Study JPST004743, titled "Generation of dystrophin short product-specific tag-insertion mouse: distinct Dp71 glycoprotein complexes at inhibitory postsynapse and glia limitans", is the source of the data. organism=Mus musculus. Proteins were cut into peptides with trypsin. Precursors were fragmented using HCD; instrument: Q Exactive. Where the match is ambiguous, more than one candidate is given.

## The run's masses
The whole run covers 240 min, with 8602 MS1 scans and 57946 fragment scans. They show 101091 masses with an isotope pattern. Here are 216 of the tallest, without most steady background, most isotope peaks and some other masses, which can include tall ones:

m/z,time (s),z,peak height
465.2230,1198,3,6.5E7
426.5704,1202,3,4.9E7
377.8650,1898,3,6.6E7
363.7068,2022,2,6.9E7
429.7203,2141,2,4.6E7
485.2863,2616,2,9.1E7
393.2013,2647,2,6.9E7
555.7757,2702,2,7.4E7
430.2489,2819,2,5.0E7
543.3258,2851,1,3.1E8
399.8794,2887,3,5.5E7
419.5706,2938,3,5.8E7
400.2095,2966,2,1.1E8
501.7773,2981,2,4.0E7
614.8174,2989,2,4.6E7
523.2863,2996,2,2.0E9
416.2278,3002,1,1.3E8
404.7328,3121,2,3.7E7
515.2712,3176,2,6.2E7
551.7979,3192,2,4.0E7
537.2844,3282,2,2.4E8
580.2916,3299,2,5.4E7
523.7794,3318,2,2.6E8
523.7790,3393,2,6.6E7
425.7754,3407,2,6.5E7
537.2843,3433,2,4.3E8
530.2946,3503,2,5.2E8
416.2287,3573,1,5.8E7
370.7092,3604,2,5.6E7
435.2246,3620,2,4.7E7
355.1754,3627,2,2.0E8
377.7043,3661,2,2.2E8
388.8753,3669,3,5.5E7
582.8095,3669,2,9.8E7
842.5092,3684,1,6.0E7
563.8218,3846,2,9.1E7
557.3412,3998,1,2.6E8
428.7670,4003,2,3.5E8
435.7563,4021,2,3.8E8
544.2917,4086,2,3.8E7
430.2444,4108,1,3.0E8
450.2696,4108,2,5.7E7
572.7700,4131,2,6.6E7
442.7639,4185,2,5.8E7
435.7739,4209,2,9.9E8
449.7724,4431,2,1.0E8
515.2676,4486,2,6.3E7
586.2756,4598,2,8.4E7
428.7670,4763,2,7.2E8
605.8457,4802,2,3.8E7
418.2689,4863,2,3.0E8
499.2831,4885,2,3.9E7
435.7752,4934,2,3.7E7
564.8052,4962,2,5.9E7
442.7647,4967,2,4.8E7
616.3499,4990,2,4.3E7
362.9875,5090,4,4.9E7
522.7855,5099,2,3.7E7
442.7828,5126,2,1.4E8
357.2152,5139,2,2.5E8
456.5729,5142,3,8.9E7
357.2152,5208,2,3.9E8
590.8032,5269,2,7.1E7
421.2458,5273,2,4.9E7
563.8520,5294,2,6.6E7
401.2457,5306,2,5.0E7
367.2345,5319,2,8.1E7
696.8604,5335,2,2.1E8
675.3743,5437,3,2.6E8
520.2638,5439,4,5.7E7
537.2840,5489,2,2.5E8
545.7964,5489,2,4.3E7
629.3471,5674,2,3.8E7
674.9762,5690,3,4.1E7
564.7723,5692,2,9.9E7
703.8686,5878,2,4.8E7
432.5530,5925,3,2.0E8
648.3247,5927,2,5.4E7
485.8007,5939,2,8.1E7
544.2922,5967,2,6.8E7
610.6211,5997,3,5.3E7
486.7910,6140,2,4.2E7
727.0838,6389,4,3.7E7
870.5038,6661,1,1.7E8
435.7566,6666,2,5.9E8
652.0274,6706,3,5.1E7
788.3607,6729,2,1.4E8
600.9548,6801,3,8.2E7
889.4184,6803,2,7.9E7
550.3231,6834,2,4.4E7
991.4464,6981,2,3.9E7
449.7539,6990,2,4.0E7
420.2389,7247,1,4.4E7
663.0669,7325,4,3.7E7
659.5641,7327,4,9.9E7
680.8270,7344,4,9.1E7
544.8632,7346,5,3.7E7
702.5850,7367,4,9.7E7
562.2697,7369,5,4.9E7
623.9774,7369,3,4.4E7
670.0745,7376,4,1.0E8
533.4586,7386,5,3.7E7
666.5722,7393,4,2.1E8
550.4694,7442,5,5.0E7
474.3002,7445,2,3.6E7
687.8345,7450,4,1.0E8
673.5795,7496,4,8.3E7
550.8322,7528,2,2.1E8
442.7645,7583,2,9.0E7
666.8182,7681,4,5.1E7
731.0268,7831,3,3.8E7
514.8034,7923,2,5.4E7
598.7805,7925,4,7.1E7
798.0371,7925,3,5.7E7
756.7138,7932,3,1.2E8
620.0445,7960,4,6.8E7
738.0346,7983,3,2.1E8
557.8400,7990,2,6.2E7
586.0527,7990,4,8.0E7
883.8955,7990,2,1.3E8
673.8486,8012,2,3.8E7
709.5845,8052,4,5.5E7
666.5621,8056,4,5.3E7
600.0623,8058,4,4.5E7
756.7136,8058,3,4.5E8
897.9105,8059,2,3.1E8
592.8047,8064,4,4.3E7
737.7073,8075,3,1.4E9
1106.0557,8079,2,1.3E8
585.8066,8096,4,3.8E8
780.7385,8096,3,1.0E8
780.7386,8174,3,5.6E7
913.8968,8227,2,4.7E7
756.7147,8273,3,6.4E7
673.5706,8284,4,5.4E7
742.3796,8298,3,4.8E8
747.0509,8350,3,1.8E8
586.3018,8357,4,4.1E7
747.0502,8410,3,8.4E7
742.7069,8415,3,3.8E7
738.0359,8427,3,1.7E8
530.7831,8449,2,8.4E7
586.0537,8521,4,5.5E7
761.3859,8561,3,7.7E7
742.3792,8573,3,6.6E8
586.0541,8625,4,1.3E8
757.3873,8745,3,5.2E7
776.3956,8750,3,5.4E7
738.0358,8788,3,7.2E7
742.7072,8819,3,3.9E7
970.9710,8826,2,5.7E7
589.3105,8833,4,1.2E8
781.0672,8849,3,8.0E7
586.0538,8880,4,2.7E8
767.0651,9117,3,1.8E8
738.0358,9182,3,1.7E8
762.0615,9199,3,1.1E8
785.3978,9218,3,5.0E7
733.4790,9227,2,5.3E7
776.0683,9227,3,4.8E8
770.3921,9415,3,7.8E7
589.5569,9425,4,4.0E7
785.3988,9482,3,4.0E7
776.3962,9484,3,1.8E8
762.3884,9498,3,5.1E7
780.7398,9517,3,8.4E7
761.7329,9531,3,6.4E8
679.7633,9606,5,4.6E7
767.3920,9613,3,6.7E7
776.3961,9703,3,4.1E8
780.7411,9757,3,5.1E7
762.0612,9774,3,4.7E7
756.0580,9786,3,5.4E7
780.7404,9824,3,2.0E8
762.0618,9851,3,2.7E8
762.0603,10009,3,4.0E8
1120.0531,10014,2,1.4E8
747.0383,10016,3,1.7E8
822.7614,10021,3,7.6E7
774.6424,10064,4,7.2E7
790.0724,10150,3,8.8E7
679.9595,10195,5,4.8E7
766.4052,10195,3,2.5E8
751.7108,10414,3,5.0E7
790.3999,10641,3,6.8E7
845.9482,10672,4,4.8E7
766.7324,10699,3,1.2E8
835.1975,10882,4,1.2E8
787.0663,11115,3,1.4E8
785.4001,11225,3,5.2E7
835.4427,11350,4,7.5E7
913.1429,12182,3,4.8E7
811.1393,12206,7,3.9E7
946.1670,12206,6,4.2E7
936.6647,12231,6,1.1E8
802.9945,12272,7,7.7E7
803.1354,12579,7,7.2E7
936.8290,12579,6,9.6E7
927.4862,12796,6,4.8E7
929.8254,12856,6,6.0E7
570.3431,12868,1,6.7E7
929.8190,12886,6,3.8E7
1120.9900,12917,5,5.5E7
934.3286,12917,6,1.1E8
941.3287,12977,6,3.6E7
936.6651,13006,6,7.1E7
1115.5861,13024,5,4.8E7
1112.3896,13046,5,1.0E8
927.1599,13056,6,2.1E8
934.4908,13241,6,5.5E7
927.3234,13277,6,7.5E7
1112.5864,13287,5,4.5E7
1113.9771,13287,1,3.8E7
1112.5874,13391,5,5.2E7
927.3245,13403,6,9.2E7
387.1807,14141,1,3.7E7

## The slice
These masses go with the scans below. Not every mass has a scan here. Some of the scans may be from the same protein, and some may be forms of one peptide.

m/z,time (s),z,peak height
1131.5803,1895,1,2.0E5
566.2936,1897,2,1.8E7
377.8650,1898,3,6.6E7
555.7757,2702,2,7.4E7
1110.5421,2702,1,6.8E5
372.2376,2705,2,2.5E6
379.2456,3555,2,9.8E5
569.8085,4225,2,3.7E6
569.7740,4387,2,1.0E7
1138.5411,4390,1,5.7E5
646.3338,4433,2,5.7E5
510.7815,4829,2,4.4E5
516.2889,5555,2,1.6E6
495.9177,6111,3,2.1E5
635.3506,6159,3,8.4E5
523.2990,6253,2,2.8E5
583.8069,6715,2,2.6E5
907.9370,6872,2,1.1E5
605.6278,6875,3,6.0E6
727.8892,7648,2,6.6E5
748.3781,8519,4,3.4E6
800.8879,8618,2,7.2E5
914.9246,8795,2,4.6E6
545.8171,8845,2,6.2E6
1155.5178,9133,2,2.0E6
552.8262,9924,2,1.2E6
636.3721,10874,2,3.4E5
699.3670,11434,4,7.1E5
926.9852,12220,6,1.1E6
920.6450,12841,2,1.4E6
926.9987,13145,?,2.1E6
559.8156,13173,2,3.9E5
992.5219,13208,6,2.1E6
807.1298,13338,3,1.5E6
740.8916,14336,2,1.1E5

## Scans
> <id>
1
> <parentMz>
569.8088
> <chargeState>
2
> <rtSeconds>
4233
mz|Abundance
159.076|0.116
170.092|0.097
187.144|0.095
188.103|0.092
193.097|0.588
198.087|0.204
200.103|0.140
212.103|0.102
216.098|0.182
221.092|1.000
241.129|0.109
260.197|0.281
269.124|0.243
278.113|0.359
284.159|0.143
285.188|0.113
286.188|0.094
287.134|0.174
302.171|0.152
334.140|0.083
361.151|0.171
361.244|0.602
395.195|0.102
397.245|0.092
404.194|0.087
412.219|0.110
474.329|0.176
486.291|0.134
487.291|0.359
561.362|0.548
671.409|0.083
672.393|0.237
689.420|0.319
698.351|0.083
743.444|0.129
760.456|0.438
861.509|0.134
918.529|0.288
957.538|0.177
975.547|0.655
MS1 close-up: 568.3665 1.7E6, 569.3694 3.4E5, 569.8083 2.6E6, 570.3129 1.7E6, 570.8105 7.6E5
Ion assignments: int GT (159.076); int QS-CO (188.103); a2 (193.097); int QS-H2O (198.087); int AQ (200.103); int QS (216.098); b2 (221.092); y2 (260.197); int AQS-H2O (269.124); b3 (278.113); int SLT-H2O (284.159); int AQS (287.134); int SLT (302.171); b4-H2O (361.151); y3 (361.244); y4 (474.329); y5 (561.362); y6-H2O (671.409); y6-NH3 (672.393); y6 (689.420); y7 (760.456); y8 (861.509); y9 (918.529); y10-H2O (957.538); y10 (975.547)
Possible peptides:
1. YGGTAQSLTLK 0.99
From: AP-2 complex subunit alpha-1 (Ap2a1, P17426)

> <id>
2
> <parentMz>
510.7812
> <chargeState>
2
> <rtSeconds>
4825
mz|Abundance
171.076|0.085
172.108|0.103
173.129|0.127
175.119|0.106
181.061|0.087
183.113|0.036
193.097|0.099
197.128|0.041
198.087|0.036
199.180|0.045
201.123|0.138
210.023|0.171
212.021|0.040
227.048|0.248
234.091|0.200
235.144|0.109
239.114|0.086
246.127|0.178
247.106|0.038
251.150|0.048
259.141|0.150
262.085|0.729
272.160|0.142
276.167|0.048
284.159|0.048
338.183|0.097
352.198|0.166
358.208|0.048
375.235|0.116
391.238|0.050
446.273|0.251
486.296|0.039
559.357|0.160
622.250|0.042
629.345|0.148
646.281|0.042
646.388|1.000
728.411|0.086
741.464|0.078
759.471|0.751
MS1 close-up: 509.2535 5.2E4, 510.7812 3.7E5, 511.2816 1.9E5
Ion assignments: y1-NH3 (172.108); int IS-CO (173.129); int IS-H2O (183.113); int IS (201.123); a2 (234.091); y2-NH3 (259.141); b2 (262.085); int SLA (272.160); y2 (276.167); y3-NH3 (358.208); y3 (375.235); y4 (446.273); y5 (559.357); y6 (646.388); y7-H2O (741.464); y7 (759.471)
Possible peptides:
1. TC[Carbamidomethyl]ISLAVSR[Methyl] 0.80
From: AP-2 complex subunit alpha-1 (Ap2a1, P17426), if the peptide is right

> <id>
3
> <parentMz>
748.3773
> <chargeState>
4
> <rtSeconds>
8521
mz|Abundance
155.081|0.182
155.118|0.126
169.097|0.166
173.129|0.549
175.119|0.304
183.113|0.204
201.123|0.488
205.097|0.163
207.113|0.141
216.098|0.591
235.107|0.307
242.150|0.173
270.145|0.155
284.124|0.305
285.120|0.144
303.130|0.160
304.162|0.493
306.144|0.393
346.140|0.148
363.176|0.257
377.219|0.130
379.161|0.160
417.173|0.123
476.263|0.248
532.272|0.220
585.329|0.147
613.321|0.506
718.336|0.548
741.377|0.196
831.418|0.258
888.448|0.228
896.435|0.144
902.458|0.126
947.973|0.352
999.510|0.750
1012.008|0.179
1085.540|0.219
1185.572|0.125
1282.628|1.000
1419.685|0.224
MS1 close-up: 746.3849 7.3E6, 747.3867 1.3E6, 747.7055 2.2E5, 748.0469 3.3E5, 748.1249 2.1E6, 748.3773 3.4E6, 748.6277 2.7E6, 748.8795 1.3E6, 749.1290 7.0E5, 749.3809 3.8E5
Ion assignments: -
Possible peptides: not identified
A peptide near this m/z would explain some peaks: LSSQYAAVFGAPGHALHPGEPALGEVEER (4+), giving y1 (175.119); b2 (201.123); y2 (304.162); y4 (532.272); y6 (718.336); y7 (831.418); y8 (902.458); y9 (999.510); y11 (1185.572); y12 (1282.628); y13 (1419.685)

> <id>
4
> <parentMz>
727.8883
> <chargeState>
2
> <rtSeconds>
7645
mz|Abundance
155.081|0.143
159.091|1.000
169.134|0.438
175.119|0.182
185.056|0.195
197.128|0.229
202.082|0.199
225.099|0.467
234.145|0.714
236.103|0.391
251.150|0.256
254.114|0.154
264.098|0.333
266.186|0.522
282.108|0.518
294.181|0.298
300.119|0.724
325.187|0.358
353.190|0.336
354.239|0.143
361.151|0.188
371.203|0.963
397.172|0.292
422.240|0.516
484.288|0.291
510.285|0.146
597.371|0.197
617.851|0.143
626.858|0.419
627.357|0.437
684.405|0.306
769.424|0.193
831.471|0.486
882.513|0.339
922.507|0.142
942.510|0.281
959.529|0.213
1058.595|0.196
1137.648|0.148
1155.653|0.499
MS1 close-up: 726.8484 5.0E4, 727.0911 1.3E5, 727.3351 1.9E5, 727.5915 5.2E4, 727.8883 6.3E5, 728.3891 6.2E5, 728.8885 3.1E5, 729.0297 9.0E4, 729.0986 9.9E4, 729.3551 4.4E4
Ion assignments: int PV-CO (169.134); b2-H2O (185.056); int PV (197.128); int HS (225.099); y2 (234.145); int LH (251.150); b3-H2O (282.108); int PPV (294.181); b3 (300.119); int PVQ (325.187); y3-H2O (353.190); y3 (371.203); b4 (397.172); int PPVQ (422.240); y4 (484.288); y5 (597.371); y11-H2O++ (617.851); y11++ (626.858); y11++ isotope (627.357); y6 (684.405); y7 (831.471); y8-NH3 (942.510); y8 (959.529); y9 (1058.595); y10-H2O (1137.648); y10 (1155.653)
Possible peptides:
1. [Formyl]-SSPPVQFSLLHSK 0.75
2. S[Formyl]SPPVQFSLLHSK 0.05
3. SS[Formyl]PPVQFSLLHSK 0.05
From: AP-2 complex subunit alpha-1 (Ap2a1, P17426)

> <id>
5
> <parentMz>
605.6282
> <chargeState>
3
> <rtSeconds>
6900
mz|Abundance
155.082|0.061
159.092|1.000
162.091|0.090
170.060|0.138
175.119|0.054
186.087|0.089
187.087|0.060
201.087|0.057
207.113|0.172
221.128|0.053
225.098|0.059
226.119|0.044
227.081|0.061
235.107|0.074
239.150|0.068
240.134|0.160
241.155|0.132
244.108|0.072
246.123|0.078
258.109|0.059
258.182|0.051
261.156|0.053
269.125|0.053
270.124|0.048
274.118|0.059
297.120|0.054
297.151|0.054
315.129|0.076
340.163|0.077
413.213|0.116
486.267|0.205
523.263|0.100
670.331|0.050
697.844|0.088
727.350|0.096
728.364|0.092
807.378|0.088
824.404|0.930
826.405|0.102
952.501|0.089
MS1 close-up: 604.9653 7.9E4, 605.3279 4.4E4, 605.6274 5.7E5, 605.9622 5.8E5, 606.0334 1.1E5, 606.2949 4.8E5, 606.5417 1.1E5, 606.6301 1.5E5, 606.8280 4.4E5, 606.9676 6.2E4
Ion assignments: -
Possible peptides: none found

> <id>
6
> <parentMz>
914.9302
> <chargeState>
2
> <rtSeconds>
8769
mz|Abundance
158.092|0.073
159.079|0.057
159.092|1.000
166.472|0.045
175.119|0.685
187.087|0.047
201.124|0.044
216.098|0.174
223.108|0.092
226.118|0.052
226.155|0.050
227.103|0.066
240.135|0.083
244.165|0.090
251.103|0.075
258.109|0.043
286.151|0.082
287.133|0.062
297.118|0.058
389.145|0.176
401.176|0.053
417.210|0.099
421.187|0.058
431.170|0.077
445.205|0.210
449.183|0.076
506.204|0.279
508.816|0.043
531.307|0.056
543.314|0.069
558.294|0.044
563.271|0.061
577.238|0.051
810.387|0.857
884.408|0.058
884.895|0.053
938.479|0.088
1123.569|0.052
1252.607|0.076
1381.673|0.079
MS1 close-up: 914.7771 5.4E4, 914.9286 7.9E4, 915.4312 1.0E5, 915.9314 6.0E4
Ion assignments: y1-NH3 (158.092); imm(W) (159.092); y1 (175.119); int KP (226.155); int GAE (258.109); a3 (421.187); b3-H2O (431.170); b3 (449.183); b4 (506.204); b5 (577.238); y8 (810.387); y9 (938.479); y11 (1123.569); y12 (1252.607)
Possible peptides:
1. [Formyl]-FSWGAEGQKPGFGYGGR 0.30
2. FS[Formyl]WGAEGQKPGFGYGGR 0.05
From: Isoform 4 of Myelin basic protein (Mbp, P04370-4) (or a close relative), if the peptide is right

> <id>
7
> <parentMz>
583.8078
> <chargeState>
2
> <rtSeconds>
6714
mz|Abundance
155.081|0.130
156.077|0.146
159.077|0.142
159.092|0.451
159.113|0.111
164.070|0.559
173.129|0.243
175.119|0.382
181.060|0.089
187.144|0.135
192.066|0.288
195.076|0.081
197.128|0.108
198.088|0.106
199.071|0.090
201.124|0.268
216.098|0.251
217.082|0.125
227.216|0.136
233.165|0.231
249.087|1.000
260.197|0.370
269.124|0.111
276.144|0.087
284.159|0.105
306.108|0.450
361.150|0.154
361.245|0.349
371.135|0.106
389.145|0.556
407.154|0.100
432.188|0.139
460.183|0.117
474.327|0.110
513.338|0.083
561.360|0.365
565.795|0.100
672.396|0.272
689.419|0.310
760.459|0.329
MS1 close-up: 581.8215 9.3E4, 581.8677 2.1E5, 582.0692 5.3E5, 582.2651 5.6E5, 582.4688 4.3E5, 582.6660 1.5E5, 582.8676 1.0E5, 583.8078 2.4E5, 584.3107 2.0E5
Compared with scan 1, this peptide measures about 28.00 Da heavier. Recurring here: scan 1's y2, y3, y4, y5, y6 and y7. Shifted by that mass: that scan's b2 to 249.087, b3 to 306.108.
Ion assignments: int GT (159.077); a1 (164.070); int SL-CO (173.129); b1 (192.066); int QS-H2O (198.088); int SL (201.124); int QS (216.098); b2 (249.087); y2 (260.197); b3 (306.108); y3 (361.245); b4-H2O (389.145); b4 (407.154); b5-H2O (460.183); y4 (474.327); y5 (561.360); y6-NH3 (672.396); y6 (689.419); y7 (760.459)
Possible peptides:
1. [Formyl]-YGGTAQSLTLK 0.90
From: AP-2 complex subunit alpha-1 (Ap2a1, P17426)

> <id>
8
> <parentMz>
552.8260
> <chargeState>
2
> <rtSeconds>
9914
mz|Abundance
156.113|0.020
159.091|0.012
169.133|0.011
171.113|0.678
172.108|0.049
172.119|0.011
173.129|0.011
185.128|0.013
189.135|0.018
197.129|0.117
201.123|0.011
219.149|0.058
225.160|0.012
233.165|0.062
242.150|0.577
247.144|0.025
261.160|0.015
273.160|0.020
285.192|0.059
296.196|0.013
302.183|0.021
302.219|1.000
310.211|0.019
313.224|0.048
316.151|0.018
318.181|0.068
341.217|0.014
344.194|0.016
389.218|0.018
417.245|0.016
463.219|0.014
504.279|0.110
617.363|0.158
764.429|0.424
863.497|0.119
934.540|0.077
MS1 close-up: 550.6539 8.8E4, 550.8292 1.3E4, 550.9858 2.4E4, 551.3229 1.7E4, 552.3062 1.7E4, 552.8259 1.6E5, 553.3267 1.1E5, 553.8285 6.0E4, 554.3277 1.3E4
Ion assignments: b2 (171.113); y1-NH3 (172.108); int IS-CO (173.129); int LA (185.128); y1 (189.135); int IS (201.123); int VF-CO (219.149); int FI-CO (233.165); b3 (242.150); int VF (247.144); int FI (261.160); y2-NH3 (285.192); y2 (302.219); a4 (313.224); int ISD (316.151); int AVF (318.181); b4 (341.217); y3 (417.245); int FISD (463.219); y4 (504.279); y5 (617.363); y6 (764.429); y7 (863.497); y8 (934.540)
Possible peptides:
1. GLAVFISDIR[Methyl] 0.90
From: AP-2 complex subunit alpha-1 (Ap2a1, P17426) (or a close relative)

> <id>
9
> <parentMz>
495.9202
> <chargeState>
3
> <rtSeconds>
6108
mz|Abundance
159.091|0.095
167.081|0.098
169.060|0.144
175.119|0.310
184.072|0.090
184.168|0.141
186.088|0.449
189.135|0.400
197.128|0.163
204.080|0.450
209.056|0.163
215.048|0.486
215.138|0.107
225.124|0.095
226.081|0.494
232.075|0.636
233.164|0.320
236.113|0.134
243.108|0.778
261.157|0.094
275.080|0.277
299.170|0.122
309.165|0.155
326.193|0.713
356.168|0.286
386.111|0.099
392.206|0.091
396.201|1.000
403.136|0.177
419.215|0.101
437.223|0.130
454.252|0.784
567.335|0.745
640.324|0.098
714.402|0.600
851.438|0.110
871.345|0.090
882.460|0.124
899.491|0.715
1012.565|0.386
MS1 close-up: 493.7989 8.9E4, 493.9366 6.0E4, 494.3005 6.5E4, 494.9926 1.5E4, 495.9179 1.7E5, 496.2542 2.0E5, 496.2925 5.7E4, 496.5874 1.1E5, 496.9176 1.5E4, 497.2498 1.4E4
Ion assignments: int GQ (186.088); y1 (189.135); a2 (204.080); b2 (232.075); int FL-CO (233.164); int NQ (243.108); int FL (261.157); int C[Carbamidomethyl]N (275.080); int QLG (299.170); y2-NH3 (309.165); y2 (326.193); int C[Carbamidomethyl]NQ (403.136); y3-NH3 (437.223); y3 (454.252); y4 (567.335); y5 (714.402); y7-NH3 (882.460); y7 (899.491); y8 (1012.565)
Possible peptides:
1. AC[Carbamidomethyl]NQLGQFLQHR[Methyl] 0.85
From: AP-2 complex subunit alpha-1 (Ap2a1, P17426) (or a close relative)

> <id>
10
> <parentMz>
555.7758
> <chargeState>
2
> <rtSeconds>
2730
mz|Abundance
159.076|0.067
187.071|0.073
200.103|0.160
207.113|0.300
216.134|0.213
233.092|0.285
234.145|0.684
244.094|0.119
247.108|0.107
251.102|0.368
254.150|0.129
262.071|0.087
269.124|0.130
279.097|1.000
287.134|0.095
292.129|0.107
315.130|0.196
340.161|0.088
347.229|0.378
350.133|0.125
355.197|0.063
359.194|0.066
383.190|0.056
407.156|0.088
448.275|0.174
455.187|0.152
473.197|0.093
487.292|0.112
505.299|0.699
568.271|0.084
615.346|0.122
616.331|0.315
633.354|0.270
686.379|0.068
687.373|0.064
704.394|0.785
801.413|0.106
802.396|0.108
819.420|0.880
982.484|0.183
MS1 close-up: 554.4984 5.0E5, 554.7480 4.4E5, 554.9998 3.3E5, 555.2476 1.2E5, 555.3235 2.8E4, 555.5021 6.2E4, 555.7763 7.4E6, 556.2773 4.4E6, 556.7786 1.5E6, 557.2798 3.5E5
Ion assignments: int GT (159.076); int DA (187.071); int AQ (200.103); y2-H2O (216.134); y2 (234.145); int YD-CO (251.102); int QGT-H2O (269.124); int YD (279.097); int QGT (287.134); b3 (292.129); int DAQ (315.130); y3 (347.229); int AYD (350.133); int GTLS (359.194); b4 (407.156); y4 (448.275); y5-H2O (487.292); y5 (505.299); y6-H2O (615.346); y6-NH3 (616.331); y6 (633.354); y7-H2O (686.379); y7-NH3 (687.373); y7 (704.394); y8-H2O (801.413); y8-NH3 (802.396); y8 (819.420); y9 (982.484)
Possible peptides:
1. GAYDAQGTLSK 0.99
From: Isoform 4 of Myelin basic protein (Mbp, P04370-4) (or a close relative)

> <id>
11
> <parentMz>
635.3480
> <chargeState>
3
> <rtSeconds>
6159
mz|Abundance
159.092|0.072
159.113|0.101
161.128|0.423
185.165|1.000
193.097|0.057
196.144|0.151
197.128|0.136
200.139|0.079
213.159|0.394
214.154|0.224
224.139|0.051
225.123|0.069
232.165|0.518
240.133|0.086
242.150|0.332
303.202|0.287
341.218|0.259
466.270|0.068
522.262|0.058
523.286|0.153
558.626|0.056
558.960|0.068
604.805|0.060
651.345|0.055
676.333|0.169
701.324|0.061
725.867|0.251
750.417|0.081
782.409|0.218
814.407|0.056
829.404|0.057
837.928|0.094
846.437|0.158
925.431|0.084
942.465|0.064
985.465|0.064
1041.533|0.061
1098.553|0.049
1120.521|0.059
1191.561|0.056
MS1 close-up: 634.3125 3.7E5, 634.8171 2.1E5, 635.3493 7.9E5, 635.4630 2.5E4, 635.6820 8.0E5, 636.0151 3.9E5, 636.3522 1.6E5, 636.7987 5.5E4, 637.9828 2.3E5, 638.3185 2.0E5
Ion assignments: -
Possible peptides: no peptide assigned

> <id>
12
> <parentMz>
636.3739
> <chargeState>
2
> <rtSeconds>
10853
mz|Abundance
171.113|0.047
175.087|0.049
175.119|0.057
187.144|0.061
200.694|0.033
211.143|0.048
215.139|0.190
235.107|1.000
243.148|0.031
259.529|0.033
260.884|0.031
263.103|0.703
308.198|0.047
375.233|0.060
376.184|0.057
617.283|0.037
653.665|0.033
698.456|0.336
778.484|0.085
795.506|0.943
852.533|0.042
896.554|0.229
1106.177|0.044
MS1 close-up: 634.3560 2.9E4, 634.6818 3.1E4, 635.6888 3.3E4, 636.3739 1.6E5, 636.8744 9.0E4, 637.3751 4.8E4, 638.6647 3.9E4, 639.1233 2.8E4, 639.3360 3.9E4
Ion assignments: int LT-CO (187.144); int PL (211.143); int LT (215.139); a2 (235.107); b2 (263.103); int PPL (308.198); y3 (375.233); b3 (376.184); y6 (698.456); y7-NH3 (778.484); y7 (795.506); y8 (896.554)
Possible peptides:
1. DFLTPPLLSVR[Methyl] 0.50
From: AP-2 complex subunit alpha-1 (Ap2a1, P17426), if the peptide is right

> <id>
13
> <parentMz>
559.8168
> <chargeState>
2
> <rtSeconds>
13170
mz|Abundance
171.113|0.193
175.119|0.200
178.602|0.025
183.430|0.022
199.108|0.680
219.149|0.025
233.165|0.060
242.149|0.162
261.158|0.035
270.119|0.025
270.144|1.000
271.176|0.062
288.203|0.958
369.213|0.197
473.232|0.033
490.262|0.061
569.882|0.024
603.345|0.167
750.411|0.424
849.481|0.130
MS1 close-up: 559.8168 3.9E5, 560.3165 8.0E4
Ion assignments: a2 (171.113); y1 (175.119); b2 (199.108); int FI-CO (233.165); a3 (242.149); int FI (261.158); b3 (270.144); y2-NH3 (271.176); y2 (288.203); b4 (369.213); y4-NH3 (473.232); y4 (490.262); y5 (603.345); y6 (750.411); y7 (849.481)
Possible peptides:
1. [Formyl]-GLAVFISDIR 0.90
From: AP-2 complex subunit alpha-1 (Ap2a1, P17426) (or a close relative)

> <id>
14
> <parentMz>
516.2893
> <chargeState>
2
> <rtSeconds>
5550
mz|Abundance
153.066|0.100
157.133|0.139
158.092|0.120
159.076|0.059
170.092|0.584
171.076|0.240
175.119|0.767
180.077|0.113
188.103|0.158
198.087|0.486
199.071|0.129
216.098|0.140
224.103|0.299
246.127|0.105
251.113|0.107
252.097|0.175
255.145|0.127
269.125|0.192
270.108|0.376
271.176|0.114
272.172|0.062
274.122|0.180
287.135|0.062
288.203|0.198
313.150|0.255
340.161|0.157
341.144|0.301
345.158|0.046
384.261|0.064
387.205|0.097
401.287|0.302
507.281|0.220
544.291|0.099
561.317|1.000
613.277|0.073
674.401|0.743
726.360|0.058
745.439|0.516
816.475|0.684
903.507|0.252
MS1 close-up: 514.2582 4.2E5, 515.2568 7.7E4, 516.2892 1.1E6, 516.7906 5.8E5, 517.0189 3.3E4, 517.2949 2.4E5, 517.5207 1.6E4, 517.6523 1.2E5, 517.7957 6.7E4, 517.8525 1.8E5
Ion assignments: y1-NH3 (158.092); int SA (159.076); y1 (175.119); a2 (188.103); b2-H2O (198.087); b2-NH3 (199.071); b2 (216.098); int LC[Carbamidomethyl]-CO (246.127); b3-H2O (269.125); b3-NH3 (270.108); y2-NH3 (271.176); int LC[Carbamidomethyl] (274.122); b3 (287.135); y2 (288.203); b4-H2O (340.161); b4-NH3 (341.144); int ALC[Carbamidomethyl] (345.158); y3-NH3 (384.261); int LC[Carbamidomethyl]L (387.205); y3 (401.287); p-H2O++ (507.281); y4-NH3 (544.291); y4 (561.317); b6-H2O (613.277); y5 (674.401); b7-H2O (726.360); y6 (745.439); y7 (816.475); y8 (903.507)
Possible peptides:
1. QSAALC[Carbamidomethyl]LLR 0.99
From: AP-2 complex subunit alpha-1 (Ap2a1, P17426) (or a close relative)

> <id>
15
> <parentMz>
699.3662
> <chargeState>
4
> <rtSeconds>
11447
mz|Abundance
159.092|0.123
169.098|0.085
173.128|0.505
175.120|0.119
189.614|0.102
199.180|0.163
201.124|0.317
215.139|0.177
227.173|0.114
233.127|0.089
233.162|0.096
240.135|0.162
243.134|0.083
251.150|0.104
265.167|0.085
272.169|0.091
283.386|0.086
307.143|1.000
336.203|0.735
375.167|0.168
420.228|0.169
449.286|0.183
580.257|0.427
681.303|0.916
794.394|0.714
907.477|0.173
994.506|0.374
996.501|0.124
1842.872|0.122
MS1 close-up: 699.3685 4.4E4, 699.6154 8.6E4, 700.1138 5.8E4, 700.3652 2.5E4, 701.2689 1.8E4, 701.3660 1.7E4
Ion assignments: int VT-CO (173.128); int LL-CO (199.180); int VT (201.124); int IT (215.139); int LL (227.173); int HL (251.150); y2 (307.143); b3 (336.203); int ITC[Carbamidomethyl] (375.167); y3 (420.228); b4 (449.286); y4 (580.257); y5 (681.303); y6 (794.394); y7 (907.477); y8 (994.506)
Possible peptides:
1. VVHLLNDQHM[Oxidation]GVVTAAVSLITC[Carbamidomethyl]LC[Carbamidomethyl]K 0.90
From: AP-2 complex subunit alpha-1 (Ap2a1, P17426)

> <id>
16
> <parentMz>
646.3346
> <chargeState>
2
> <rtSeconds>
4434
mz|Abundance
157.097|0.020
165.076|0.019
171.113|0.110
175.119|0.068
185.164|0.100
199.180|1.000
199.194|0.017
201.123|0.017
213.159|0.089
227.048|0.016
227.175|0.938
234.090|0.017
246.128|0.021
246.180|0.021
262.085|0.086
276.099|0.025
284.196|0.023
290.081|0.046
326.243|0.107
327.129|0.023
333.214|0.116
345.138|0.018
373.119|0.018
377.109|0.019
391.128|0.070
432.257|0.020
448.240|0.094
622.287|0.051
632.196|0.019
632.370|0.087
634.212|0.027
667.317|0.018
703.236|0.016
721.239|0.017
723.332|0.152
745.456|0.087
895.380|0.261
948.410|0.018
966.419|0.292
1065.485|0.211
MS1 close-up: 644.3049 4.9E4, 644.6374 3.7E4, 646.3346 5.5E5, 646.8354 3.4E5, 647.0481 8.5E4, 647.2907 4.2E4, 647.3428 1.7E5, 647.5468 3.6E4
Ion assignments: int VA (171.113); int LV-CO (185.164); a2 (199.180); int LV (213.159); b2 (227.175); y2 (246.180); int SM[Carbamidomethyl] (276.099); int LVA (284.196); b3 (326.243); y3 (333.214); int DSM[Carbamidomethyl]-H2O (373.119); int DSM[Carbamidomethyl] (391.128); y4 (448.240); y6 (723.332); y8 (895.380); y9-H2O (948.410); y9 (966.419); y10 (1065.485)
Possible peptides:
1. ILVAGDSM[Carbamidomethyl]DSVK 0.70
From: AP-2 complex subunit alpha-1 (Ap2a1, P17426), if the peptide is right

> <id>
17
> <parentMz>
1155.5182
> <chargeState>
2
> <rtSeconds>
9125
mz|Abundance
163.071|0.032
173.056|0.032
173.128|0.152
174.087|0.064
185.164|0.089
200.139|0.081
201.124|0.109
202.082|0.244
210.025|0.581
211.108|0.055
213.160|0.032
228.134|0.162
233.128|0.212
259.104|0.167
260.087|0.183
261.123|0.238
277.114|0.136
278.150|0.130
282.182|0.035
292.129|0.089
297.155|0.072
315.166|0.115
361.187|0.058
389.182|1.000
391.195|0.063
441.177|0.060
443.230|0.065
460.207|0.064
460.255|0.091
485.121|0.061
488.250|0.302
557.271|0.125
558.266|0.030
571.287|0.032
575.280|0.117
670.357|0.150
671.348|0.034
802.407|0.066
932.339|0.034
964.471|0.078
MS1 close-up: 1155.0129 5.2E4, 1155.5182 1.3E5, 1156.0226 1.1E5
Ion assignments: -
Possible peptides: none found

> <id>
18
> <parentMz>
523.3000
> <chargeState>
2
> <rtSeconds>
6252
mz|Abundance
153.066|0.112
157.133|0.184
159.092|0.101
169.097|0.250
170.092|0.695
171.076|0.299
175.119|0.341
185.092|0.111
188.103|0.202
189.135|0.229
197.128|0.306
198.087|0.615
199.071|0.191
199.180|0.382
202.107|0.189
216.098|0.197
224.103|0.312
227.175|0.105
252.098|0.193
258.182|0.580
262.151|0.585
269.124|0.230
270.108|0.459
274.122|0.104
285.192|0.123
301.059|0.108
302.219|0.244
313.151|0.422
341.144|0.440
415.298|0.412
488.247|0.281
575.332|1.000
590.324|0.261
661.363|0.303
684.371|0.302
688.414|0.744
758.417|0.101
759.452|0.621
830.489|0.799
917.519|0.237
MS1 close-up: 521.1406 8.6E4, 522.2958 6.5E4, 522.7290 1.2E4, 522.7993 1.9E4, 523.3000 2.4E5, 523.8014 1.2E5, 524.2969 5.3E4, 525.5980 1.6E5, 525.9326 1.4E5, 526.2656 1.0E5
Against scan 14, the neutral mass is about 14.02 Da heavier. Shared peaks include scan 14's b2. Moved by the same mass: that scan's y1 to 189.135, y2 to 302.219, y3 to 415.298, y4 to 575.332, y5 to 688.414.
Ion assignments: a2 (188.103); y1 (189.135); b2-H2O (198.087); b2-NH3 (199.071); int LL-CO (199.180); b2 (216.098); int LL (227.175); b3-H2O (269.124); b3-NH3 (270.108); int LC[Carbamidomethyl] (274.122); y2-NH3 (285.192); y2 (302.219); b4-NH3 (341.144); y3 (415.298); y4 (575.332); y5 (688.414); y6 (759.452); y7 (830.489); y8 (917.519)
Possible peptides:
1. QSAALC[Carbamidomethyl]LLR[Methyl] 0.90
From: AP-2 complex subunit alpha-1 (Ap2a1, P17426) (or a close relative)

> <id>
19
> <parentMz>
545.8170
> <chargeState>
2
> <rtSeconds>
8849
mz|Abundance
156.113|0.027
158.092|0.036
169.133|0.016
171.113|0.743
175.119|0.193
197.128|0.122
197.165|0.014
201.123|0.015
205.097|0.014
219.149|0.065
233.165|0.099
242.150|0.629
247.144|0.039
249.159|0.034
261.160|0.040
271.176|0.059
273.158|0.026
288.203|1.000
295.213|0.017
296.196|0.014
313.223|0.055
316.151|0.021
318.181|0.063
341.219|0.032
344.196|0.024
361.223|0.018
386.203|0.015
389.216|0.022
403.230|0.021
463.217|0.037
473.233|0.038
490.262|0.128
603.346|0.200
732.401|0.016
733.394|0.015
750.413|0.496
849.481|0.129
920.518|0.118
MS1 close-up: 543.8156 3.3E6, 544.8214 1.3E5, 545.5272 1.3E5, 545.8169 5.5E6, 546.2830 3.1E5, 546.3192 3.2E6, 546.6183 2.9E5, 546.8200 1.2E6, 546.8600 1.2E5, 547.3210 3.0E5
Compared with scan 8, the neutral mass is about 14.02 Da lighter. Shared peaks include that scan's b2, b3 and b4. Moved by the same mass: scan 8's y1 to 175.119, y2 to 288.203, y3 to 403.230, y4 to 490.262, y5 to 603.346.
Ion assignments: y1-NH3 (158.092); b2 (171.113); y1 (175.119); int IS (201.123); int VF-CO (219.149); int FI-CO (233.165); b3 (242.150); int VF (247.144); int FI (261.160); y2-NH3 (271.176); y2 (288.203); a4 (313.223); int ISD (316.151); int AVF (318.181); b4 (341.219); y3-NH3 (386.203); y3 (403.230); int FISD (463.217); y4-NH3 (473.233); y4 (490.262); y5 (603.346); y6-H2O (732.401); y6-NH3 (733.394); y6 (750.413); y7 (849.481); y8 (920.518)
Possible peptides:
1. GLAVFISDIR 0.99
From: AP-2 complex subunit alpha-1 (Ap2a1, P17426) (or a close relative)

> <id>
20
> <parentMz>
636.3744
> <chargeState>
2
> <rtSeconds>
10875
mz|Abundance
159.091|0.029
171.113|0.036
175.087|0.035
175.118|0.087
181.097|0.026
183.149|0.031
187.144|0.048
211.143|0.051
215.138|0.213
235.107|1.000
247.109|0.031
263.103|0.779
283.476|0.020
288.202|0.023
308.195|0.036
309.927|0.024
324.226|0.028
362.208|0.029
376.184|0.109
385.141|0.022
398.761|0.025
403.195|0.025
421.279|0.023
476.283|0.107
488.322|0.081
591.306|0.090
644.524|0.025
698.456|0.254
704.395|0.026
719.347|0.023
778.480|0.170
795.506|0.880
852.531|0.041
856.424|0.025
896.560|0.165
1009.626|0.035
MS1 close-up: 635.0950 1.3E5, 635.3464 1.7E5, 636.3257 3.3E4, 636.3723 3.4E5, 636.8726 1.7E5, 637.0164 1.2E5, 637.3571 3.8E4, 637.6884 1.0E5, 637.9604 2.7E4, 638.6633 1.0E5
Ion assignments: int PL-CO (183.149); int LT-CO (187.144); int PL (211.143); int LT (215.138); a2 (235.107); b2 (263.103); y2 (288.202); int PPL (308.195); int PLL (324.226); int FLT (362.208); b3 (376.184); int PPLL (421.279); y4 (488.322); y6 (698.456); y7-NH3 (778.480); y7 (795.506); y8 (896.560); y9 (1009.626)
Possible peptides:
1. DFLTPPLLSVR[Methyl] 0.50
From: AP-2 complex subunit alpha-1 (Ap2a1, P17426), if the peptide is right

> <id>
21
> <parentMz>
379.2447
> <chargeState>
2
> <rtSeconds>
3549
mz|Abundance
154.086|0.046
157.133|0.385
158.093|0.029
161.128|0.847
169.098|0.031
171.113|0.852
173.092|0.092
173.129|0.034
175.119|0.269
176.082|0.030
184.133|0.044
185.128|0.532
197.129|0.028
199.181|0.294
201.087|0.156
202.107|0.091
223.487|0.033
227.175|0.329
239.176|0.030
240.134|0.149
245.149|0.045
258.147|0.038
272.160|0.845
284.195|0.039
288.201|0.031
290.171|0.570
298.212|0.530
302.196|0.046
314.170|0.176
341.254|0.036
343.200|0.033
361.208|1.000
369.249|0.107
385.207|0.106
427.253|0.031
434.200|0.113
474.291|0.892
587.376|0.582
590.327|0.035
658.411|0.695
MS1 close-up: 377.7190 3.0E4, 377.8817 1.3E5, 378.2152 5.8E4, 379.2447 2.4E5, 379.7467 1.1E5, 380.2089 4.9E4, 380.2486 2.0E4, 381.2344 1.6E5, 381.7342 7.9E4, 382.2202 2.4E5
Ion assignments: int AI-CO (157.133); y1 (161.128); b2 (171.113); int AE-CO (173.092); int AI (185.128); int IL-CO (199.181); int AE (201.087); int IL (227.175); y2-H2O (272.160); b3 (284.195); y2 (290.171); int AIL (298.212); int LAE (314.170); y3-H2O (343.200); y3 (361.208); int AILA (369.249); int ILAE (427.253); y4 (474.291); y5 (587.376); y6 (658.411)
Possible peptides:
1. VAILAEK[Methyl] 0.50
2. VAILAE[Methyl]K 0.35
From: AP-2 complex subunit alpha-1 (Ap2a1, P17426) (or a close relative)

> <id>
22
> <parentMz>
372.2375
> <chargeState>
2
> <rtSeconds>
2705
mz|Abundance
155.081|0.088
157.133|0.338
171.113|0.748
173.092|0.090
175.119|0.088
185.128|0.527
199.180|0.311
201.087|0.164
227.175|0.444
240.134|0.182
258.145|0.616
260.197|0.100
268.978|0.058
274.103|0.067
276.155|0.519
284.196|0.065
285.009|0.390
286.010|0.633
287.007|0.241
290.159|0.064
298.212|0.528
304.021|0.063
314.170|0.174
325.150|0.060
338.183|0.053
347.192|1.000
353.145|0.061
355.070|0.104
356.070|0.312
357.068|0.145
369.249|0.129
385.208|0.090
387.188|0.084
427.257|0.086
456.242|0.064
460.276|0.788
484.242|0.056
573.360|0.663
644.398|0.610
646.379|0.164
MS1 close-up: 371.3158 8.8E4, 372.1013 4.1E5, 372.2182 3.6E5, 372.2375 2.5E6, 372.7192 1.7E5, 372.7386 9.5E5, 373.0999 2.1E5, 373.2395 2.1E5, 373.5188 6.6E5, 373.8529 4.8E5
Ion assignments: int AI-CO (157.133); b2 (171.113); int AE-CO (173.092); int AI (185.128); int IL-CO (199.180); int AE (201.087); int IL (227.175); y2-H2O (258.145); y2 (276.155); b3 (284.196); int AIL (298.212); int LAE (314.170); y3 (347.192); int AILA (369.249); int ILAE (427.257); y4 (460.276); y5 (573.360); y6 (644.398)
Possible peptides:
1. VAILAEK 0.95
From: AP-2 complex subunit alpha-1 (Ap2a1, P17426) (or a close relative)

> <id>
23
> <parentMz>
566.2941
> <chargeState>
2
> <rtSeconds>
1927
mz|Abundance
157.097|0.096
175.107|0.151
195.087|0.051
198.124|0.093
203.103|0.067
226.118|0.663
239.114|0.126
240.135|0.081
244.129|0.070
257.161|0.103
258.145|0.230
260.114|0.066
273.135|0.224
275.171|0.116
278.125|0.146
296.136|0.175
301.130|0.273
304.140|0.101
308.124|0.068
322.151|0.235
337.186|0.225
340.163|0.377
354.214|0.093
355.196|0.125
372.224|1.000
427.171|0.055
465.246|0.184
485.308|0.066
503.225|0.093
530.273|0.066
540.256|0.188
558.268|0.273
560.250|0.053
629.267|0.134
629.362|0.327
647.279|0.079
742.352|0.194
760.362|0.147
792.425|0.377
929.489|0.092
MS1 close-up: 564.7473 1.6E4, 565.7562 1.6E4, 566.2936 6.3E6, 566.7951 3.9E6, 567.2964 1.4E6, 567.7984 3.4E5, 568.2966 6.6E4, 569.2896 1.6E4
Ion assignments: a2 (175.107); int PQ-CO (198.124); b2 (203.103); int PQ (226.118); int TH (239.114); y2-H2O (257.161); y2-NH3 (258.145); int HY-CO (273.135); y2 (275.171); int HY (301.130); int YGS (308.124); b3-H2O (322.151); b3 (340.163); y3-H2O (354.214); y3-NH3 (355.196); y3 (372.224); y8++ (465.246); y4 (485.308); b4 (503.225); b5 (560.250); b6-H2O (629.267); y6 (629.362); b6 (647.279); b7-H2O (742.352); b7 (760.362); y7 (792.425); y8 (929.489)
Possible peptides:
1. TTHYGSLPQK 0.99
From: Isoform 4 of Myelin basic protein (Mbp, P04370-4) (or a close relative)

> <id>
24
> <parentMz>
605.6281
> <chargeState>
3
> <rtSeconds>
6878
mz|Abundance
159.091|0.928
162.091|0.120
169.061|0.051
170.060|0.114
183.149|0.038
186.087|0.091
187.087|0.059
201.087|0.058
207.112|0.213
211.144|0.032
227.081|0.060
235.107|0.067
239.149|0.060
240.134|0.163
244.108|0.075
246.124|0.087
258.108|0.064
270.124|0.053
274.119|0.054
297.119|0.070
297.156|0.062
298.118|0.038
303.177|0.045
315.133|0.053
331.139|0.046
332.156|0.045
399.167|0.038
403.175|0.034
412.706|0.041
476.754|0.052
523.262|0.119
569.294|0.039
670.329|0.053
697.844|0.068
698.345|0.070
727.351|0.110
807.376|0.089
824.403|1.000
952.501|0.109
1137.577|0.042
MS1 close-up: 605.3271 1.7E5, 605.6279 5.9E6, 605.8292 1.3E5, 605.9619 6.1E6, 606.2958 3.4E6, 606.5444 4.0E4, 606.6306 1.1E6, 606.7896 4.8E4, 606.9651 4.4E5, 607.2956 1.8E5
Ion assignments: imm(W) (159.091); int GQ (186.087); int AE (201.087); a2 (207.112); b2 (235.107); int WG (244.108); int SW-CO (246.124); int GAE (258.108); int SW (274.119); y3 (303.177); int SWG (331.139); b3-H2O (403.175); y8++ (412.706); y9++ (476.754); y5 (523.262); y11++ (569.294); y6 (670.329); y14++ (697.844); y14++ isotope (698.345); y7 (727.351); y8-NH3 (807.376); y8 (824.403); y9 (952.501); y11 (1137.577)
Possible peptides:
1. FSWGAEGQKPGFGYGGR[Methyl] 0.85
From: Isoform 4 of Myelin basic protein (Mbp, P04370-4) (or a close relative)

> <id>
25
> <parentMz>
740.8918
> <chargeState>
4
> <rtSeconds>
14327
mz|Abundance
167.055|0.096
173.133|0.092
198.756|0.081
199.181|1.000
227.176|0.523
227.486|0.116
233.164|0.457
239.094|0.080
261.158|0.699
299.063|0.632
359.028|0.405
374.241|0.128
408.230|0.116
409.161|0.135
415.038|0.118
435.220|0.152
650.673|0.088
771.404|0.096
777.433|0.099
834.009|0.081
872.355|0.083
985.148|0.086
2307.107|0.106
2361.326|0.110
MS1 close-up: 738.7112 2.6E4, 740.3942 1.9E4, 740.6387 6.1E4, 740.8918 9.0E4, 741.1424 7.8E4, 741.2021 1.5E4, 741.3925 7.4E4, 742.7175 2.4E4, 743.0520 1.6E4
Ion assignments: a2 (199.181); b2 (227.176); y2 (261.158); b3 (374.241); int FIF (408.230); y4 (435.220)
Possible peptides:
1. LLFIFLLGHDIDFGHM[Oxidation]EAVNLLSSNK via the M+1 peak 0.55
From: AP-2 complex subunit alpha-1 (Ap2a1, P17426), if the peptide is right

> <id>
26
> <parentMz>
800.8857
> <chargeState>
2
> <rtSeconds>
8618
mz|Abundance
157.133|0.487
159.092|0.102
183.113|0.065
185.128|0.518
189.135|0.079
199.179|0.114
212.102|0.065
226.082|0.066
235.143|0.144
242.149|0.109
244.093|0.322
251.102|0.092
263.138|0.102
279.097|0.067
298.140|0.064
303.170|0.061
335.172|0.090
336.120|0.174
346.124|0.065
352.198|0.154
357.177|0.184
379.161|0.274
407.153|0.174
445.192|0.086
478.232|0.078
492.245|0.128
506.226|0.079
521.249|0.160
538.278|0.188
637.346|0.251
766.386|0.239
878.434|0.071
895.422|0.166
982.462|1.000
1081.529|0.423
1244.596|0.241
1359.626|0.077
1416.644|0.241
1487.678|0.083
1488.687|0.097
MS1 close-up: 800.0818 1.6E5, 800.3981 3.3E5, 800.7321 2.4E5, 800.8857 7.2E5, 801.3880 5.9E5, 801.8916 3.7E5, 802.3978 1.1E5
Ion assignments: a2 (157.133); imm(W) (159.092); b2 (185.128); y1 (189.135); int YV-CO (235.143); b3 (242.149); int AGD (244.093); int DY-CO (251.102); int YV (263.138); int DY (279.097); y2-NH3 (335.172); int GDY (336.120); int SEE (346.124); y2 (352.198); b4 (357.177); int AGDY (407.153); int VSEE (445.192); y3-NH3 (521.249); y3 (538.278); y4 (637.346); y5 (766.386); y7 (982.462); y8 (1081.529); y9 (1244.596); y10 (1359.626); y11 (1416.644); y12 (1487.678); y12 isotope (1488.687)
Possible peptides:
1. IAGDYVSEEVWYR[Methyl] 0.90
From: AP-2 complex subunit alpha-1 (Ap2a1, P17426) (or a close relative)

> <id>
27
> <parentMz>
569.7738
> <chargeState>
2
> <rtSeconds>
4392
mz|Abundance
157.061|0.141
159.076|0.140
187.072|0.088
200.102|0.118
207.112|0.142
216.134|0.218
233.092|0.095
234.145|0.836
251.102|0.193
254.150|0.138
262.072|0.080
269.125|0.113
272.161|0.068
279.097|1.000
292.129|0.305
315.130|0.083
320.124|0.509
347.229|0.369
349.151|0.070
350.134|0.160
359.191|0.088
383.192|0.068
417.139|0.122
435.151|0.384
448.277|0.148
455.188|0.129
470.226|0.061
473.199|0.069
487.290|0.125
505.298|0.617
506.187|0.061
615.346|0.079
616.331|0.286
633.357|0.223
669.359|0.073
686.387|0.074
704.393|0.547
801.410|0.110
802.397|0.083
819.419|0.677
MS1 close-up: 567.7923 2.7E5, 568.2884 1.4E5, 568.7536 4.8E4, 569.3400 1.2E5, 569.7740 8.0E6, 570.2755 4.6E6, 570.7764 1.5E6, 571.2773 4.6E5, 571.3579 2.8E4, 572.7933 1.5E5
Relative to scan 10, the neutral mass is about 28.00 Da heavier. Recurring here: that scan's y2, y3, y4, y5, y6, y7 and y8. Shifted by that mass: scan 10's b3 to 320.124, b4 to 435.151.
Ion assignments: b2 (157.061); int GT (159.076); int DA (187.072); int AQ (200.102); y2-H2O (216.134); y2 (234.145); int YD-CO (251.102); int GTL-H2O (254.150); int GTL (272.161); int YD (279.097); a3 (292.129); int DAQ (315.130); b3 (320.124); y3 (347.229); int AYD (350.134); int GTLS (359.191); b4-H2O (417.139); b4 (435.151); y4 (448.277); y5-H2O (487.290); y5 (505.298); b5 (506.187); y6-H2O (615.346); y6-NH3 (616.331); y6 (633.357); y7-H2O (686.387); y7 (704.393); y8-H2O (801.410); y8-NH3 (802.397); y8 (819.419)
Possible peptides:
1. [Formyl]-GAYDAQGTLSK 0.90
From: Isoform 4 of Myelin basic protein (Mbp, P04370-4) (or a close relative)

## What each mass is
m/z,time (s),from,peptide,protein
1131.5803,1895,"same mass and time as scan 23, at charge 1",TTHYGSLPQK,Mbp (or a close relative)
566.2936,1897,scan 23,TTHYGSLPQK,Mbp (or a close relative)
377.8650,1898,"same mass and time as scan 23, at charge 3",TTHYGSLPQK,Mbp (or a close relative)
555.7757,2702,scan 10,GAYDAQGTLSK,Mbp (or a close relative)
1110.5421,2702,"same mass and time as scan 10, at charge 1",GAYDAQGTLSK,Mbp (or a close relative)
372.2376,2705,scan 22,VAILAEK,Ap2a1 (or a close relative)
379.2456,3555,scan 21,VAILAEK[Methyl] (site uncertain),Ap2a1 (or a close relative)
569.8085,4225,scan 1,YGGTAQSLTLK,Ap2a1
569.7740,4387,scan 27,[Formyl]-GAYDAQGTLSK,Mbp (or a close relative)
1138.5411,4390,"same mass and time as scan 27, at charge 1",[Formyl]-GAYDAQGTLSK,Mbp (or a close relative)
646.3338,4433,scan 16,ILVAGDSM[Carbamidomethyl]DSVK (uncertain),"Ap2a1, if the peptide is right"
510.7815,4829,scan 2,TC[Carbamidomethyl]ISLAVSR[Methyl] (uncertain),"Ap2a1, if the peptide is right"
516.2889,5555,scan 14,QSAALC[Carbamidomethyl]LLR,Ap2a1 (or a close relative)
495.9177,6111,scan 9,AC[Carbamidomethyl]NQLGQFLQHR[Methyl],Ap2a1 (or a close relative)
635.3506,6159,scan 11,unknown,-
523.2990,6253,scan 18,QSAALC[Carbamidomethyl]LLR[Methyl],Ap2a1 (or a close relative)
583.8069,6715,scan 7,[Formyl]-YGGTAQSLTLK,Ap2a1
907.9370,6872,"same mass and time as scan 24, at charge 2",FSWGAEGQKPGFGYGGR[Methyl],Mbp (or a close relative)
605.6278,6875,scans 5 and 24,FSWGAEGQKPGFGYGGR[Methyl],Mbp (or a close relative)
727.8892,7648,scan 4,[Formyl]-SSPPVQFSLLHSK (site uncertain),Ap2a1
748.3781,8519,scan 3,unknown,-
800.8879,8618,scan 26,IAGDYVSEEVWYR[Methyl],Ap2a1 (or a close relative)
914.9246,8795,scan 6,[Formyl]-FSWGAEGQKPGFGYGGR (only a guess),"Mbp (or a close relative), if the peptide is right"
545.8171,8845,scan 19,GLAVFISDIR,Ap2a1 (or a close relative)
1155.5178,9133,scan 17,unknown,-
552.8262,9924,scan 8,GLAVFISDIR[Methyl],Ap2a1 (or a close relative)
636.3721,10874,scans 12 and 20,DFLTPPLLSVR[Methyl] (uncertain),"Ap2a1, if the peptide is right"
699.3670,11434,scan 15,VVHLLNDQHM[Oxidation]GVVTAAVSLITC[Carbamidomethyl]LC[Carbamidomethyl]K,Ap2a1
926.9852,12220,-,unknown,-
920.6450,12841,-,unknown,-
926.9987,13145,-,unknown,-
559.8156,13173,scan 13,[Formyl]-GLAVFISDIR,Ap2a1 (or a close relative)
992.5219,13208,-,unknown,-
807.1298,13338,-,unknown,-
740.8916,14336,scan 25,LLFIFLLGHDIDFGHM[Oxidation]EAVNLLSSNK via the M+1 peak (uncertain),"Ap2a1, if the peptide is right"

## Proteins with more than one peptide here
- Scans 1, 4, 7, 8, 9, 13, 14, 15, 18, 19, 21, 22 and 26: 8 peptides of AP-2 complex subunit alpha-1 (Ap2a1, P17426). These scans cover residues 12-21, 166-174, 192-216, 330-341, 428-434, 452-464, 517-529 and 846-856 of its 977 residues. 5 of the peptides could also come from a close relative. Scans 2, 12, 16, 20 and 25 may belong here too.
- Scans 10, 23, 24 and 27: 3 peptides of Isoform 4 of Myelin basic protein (Mbp, P04370-4). These scans cover residues 89-98, 138-154 and 167-177 of its 195 residues. Each could also come from a close relative. Scan 6 may belong here too.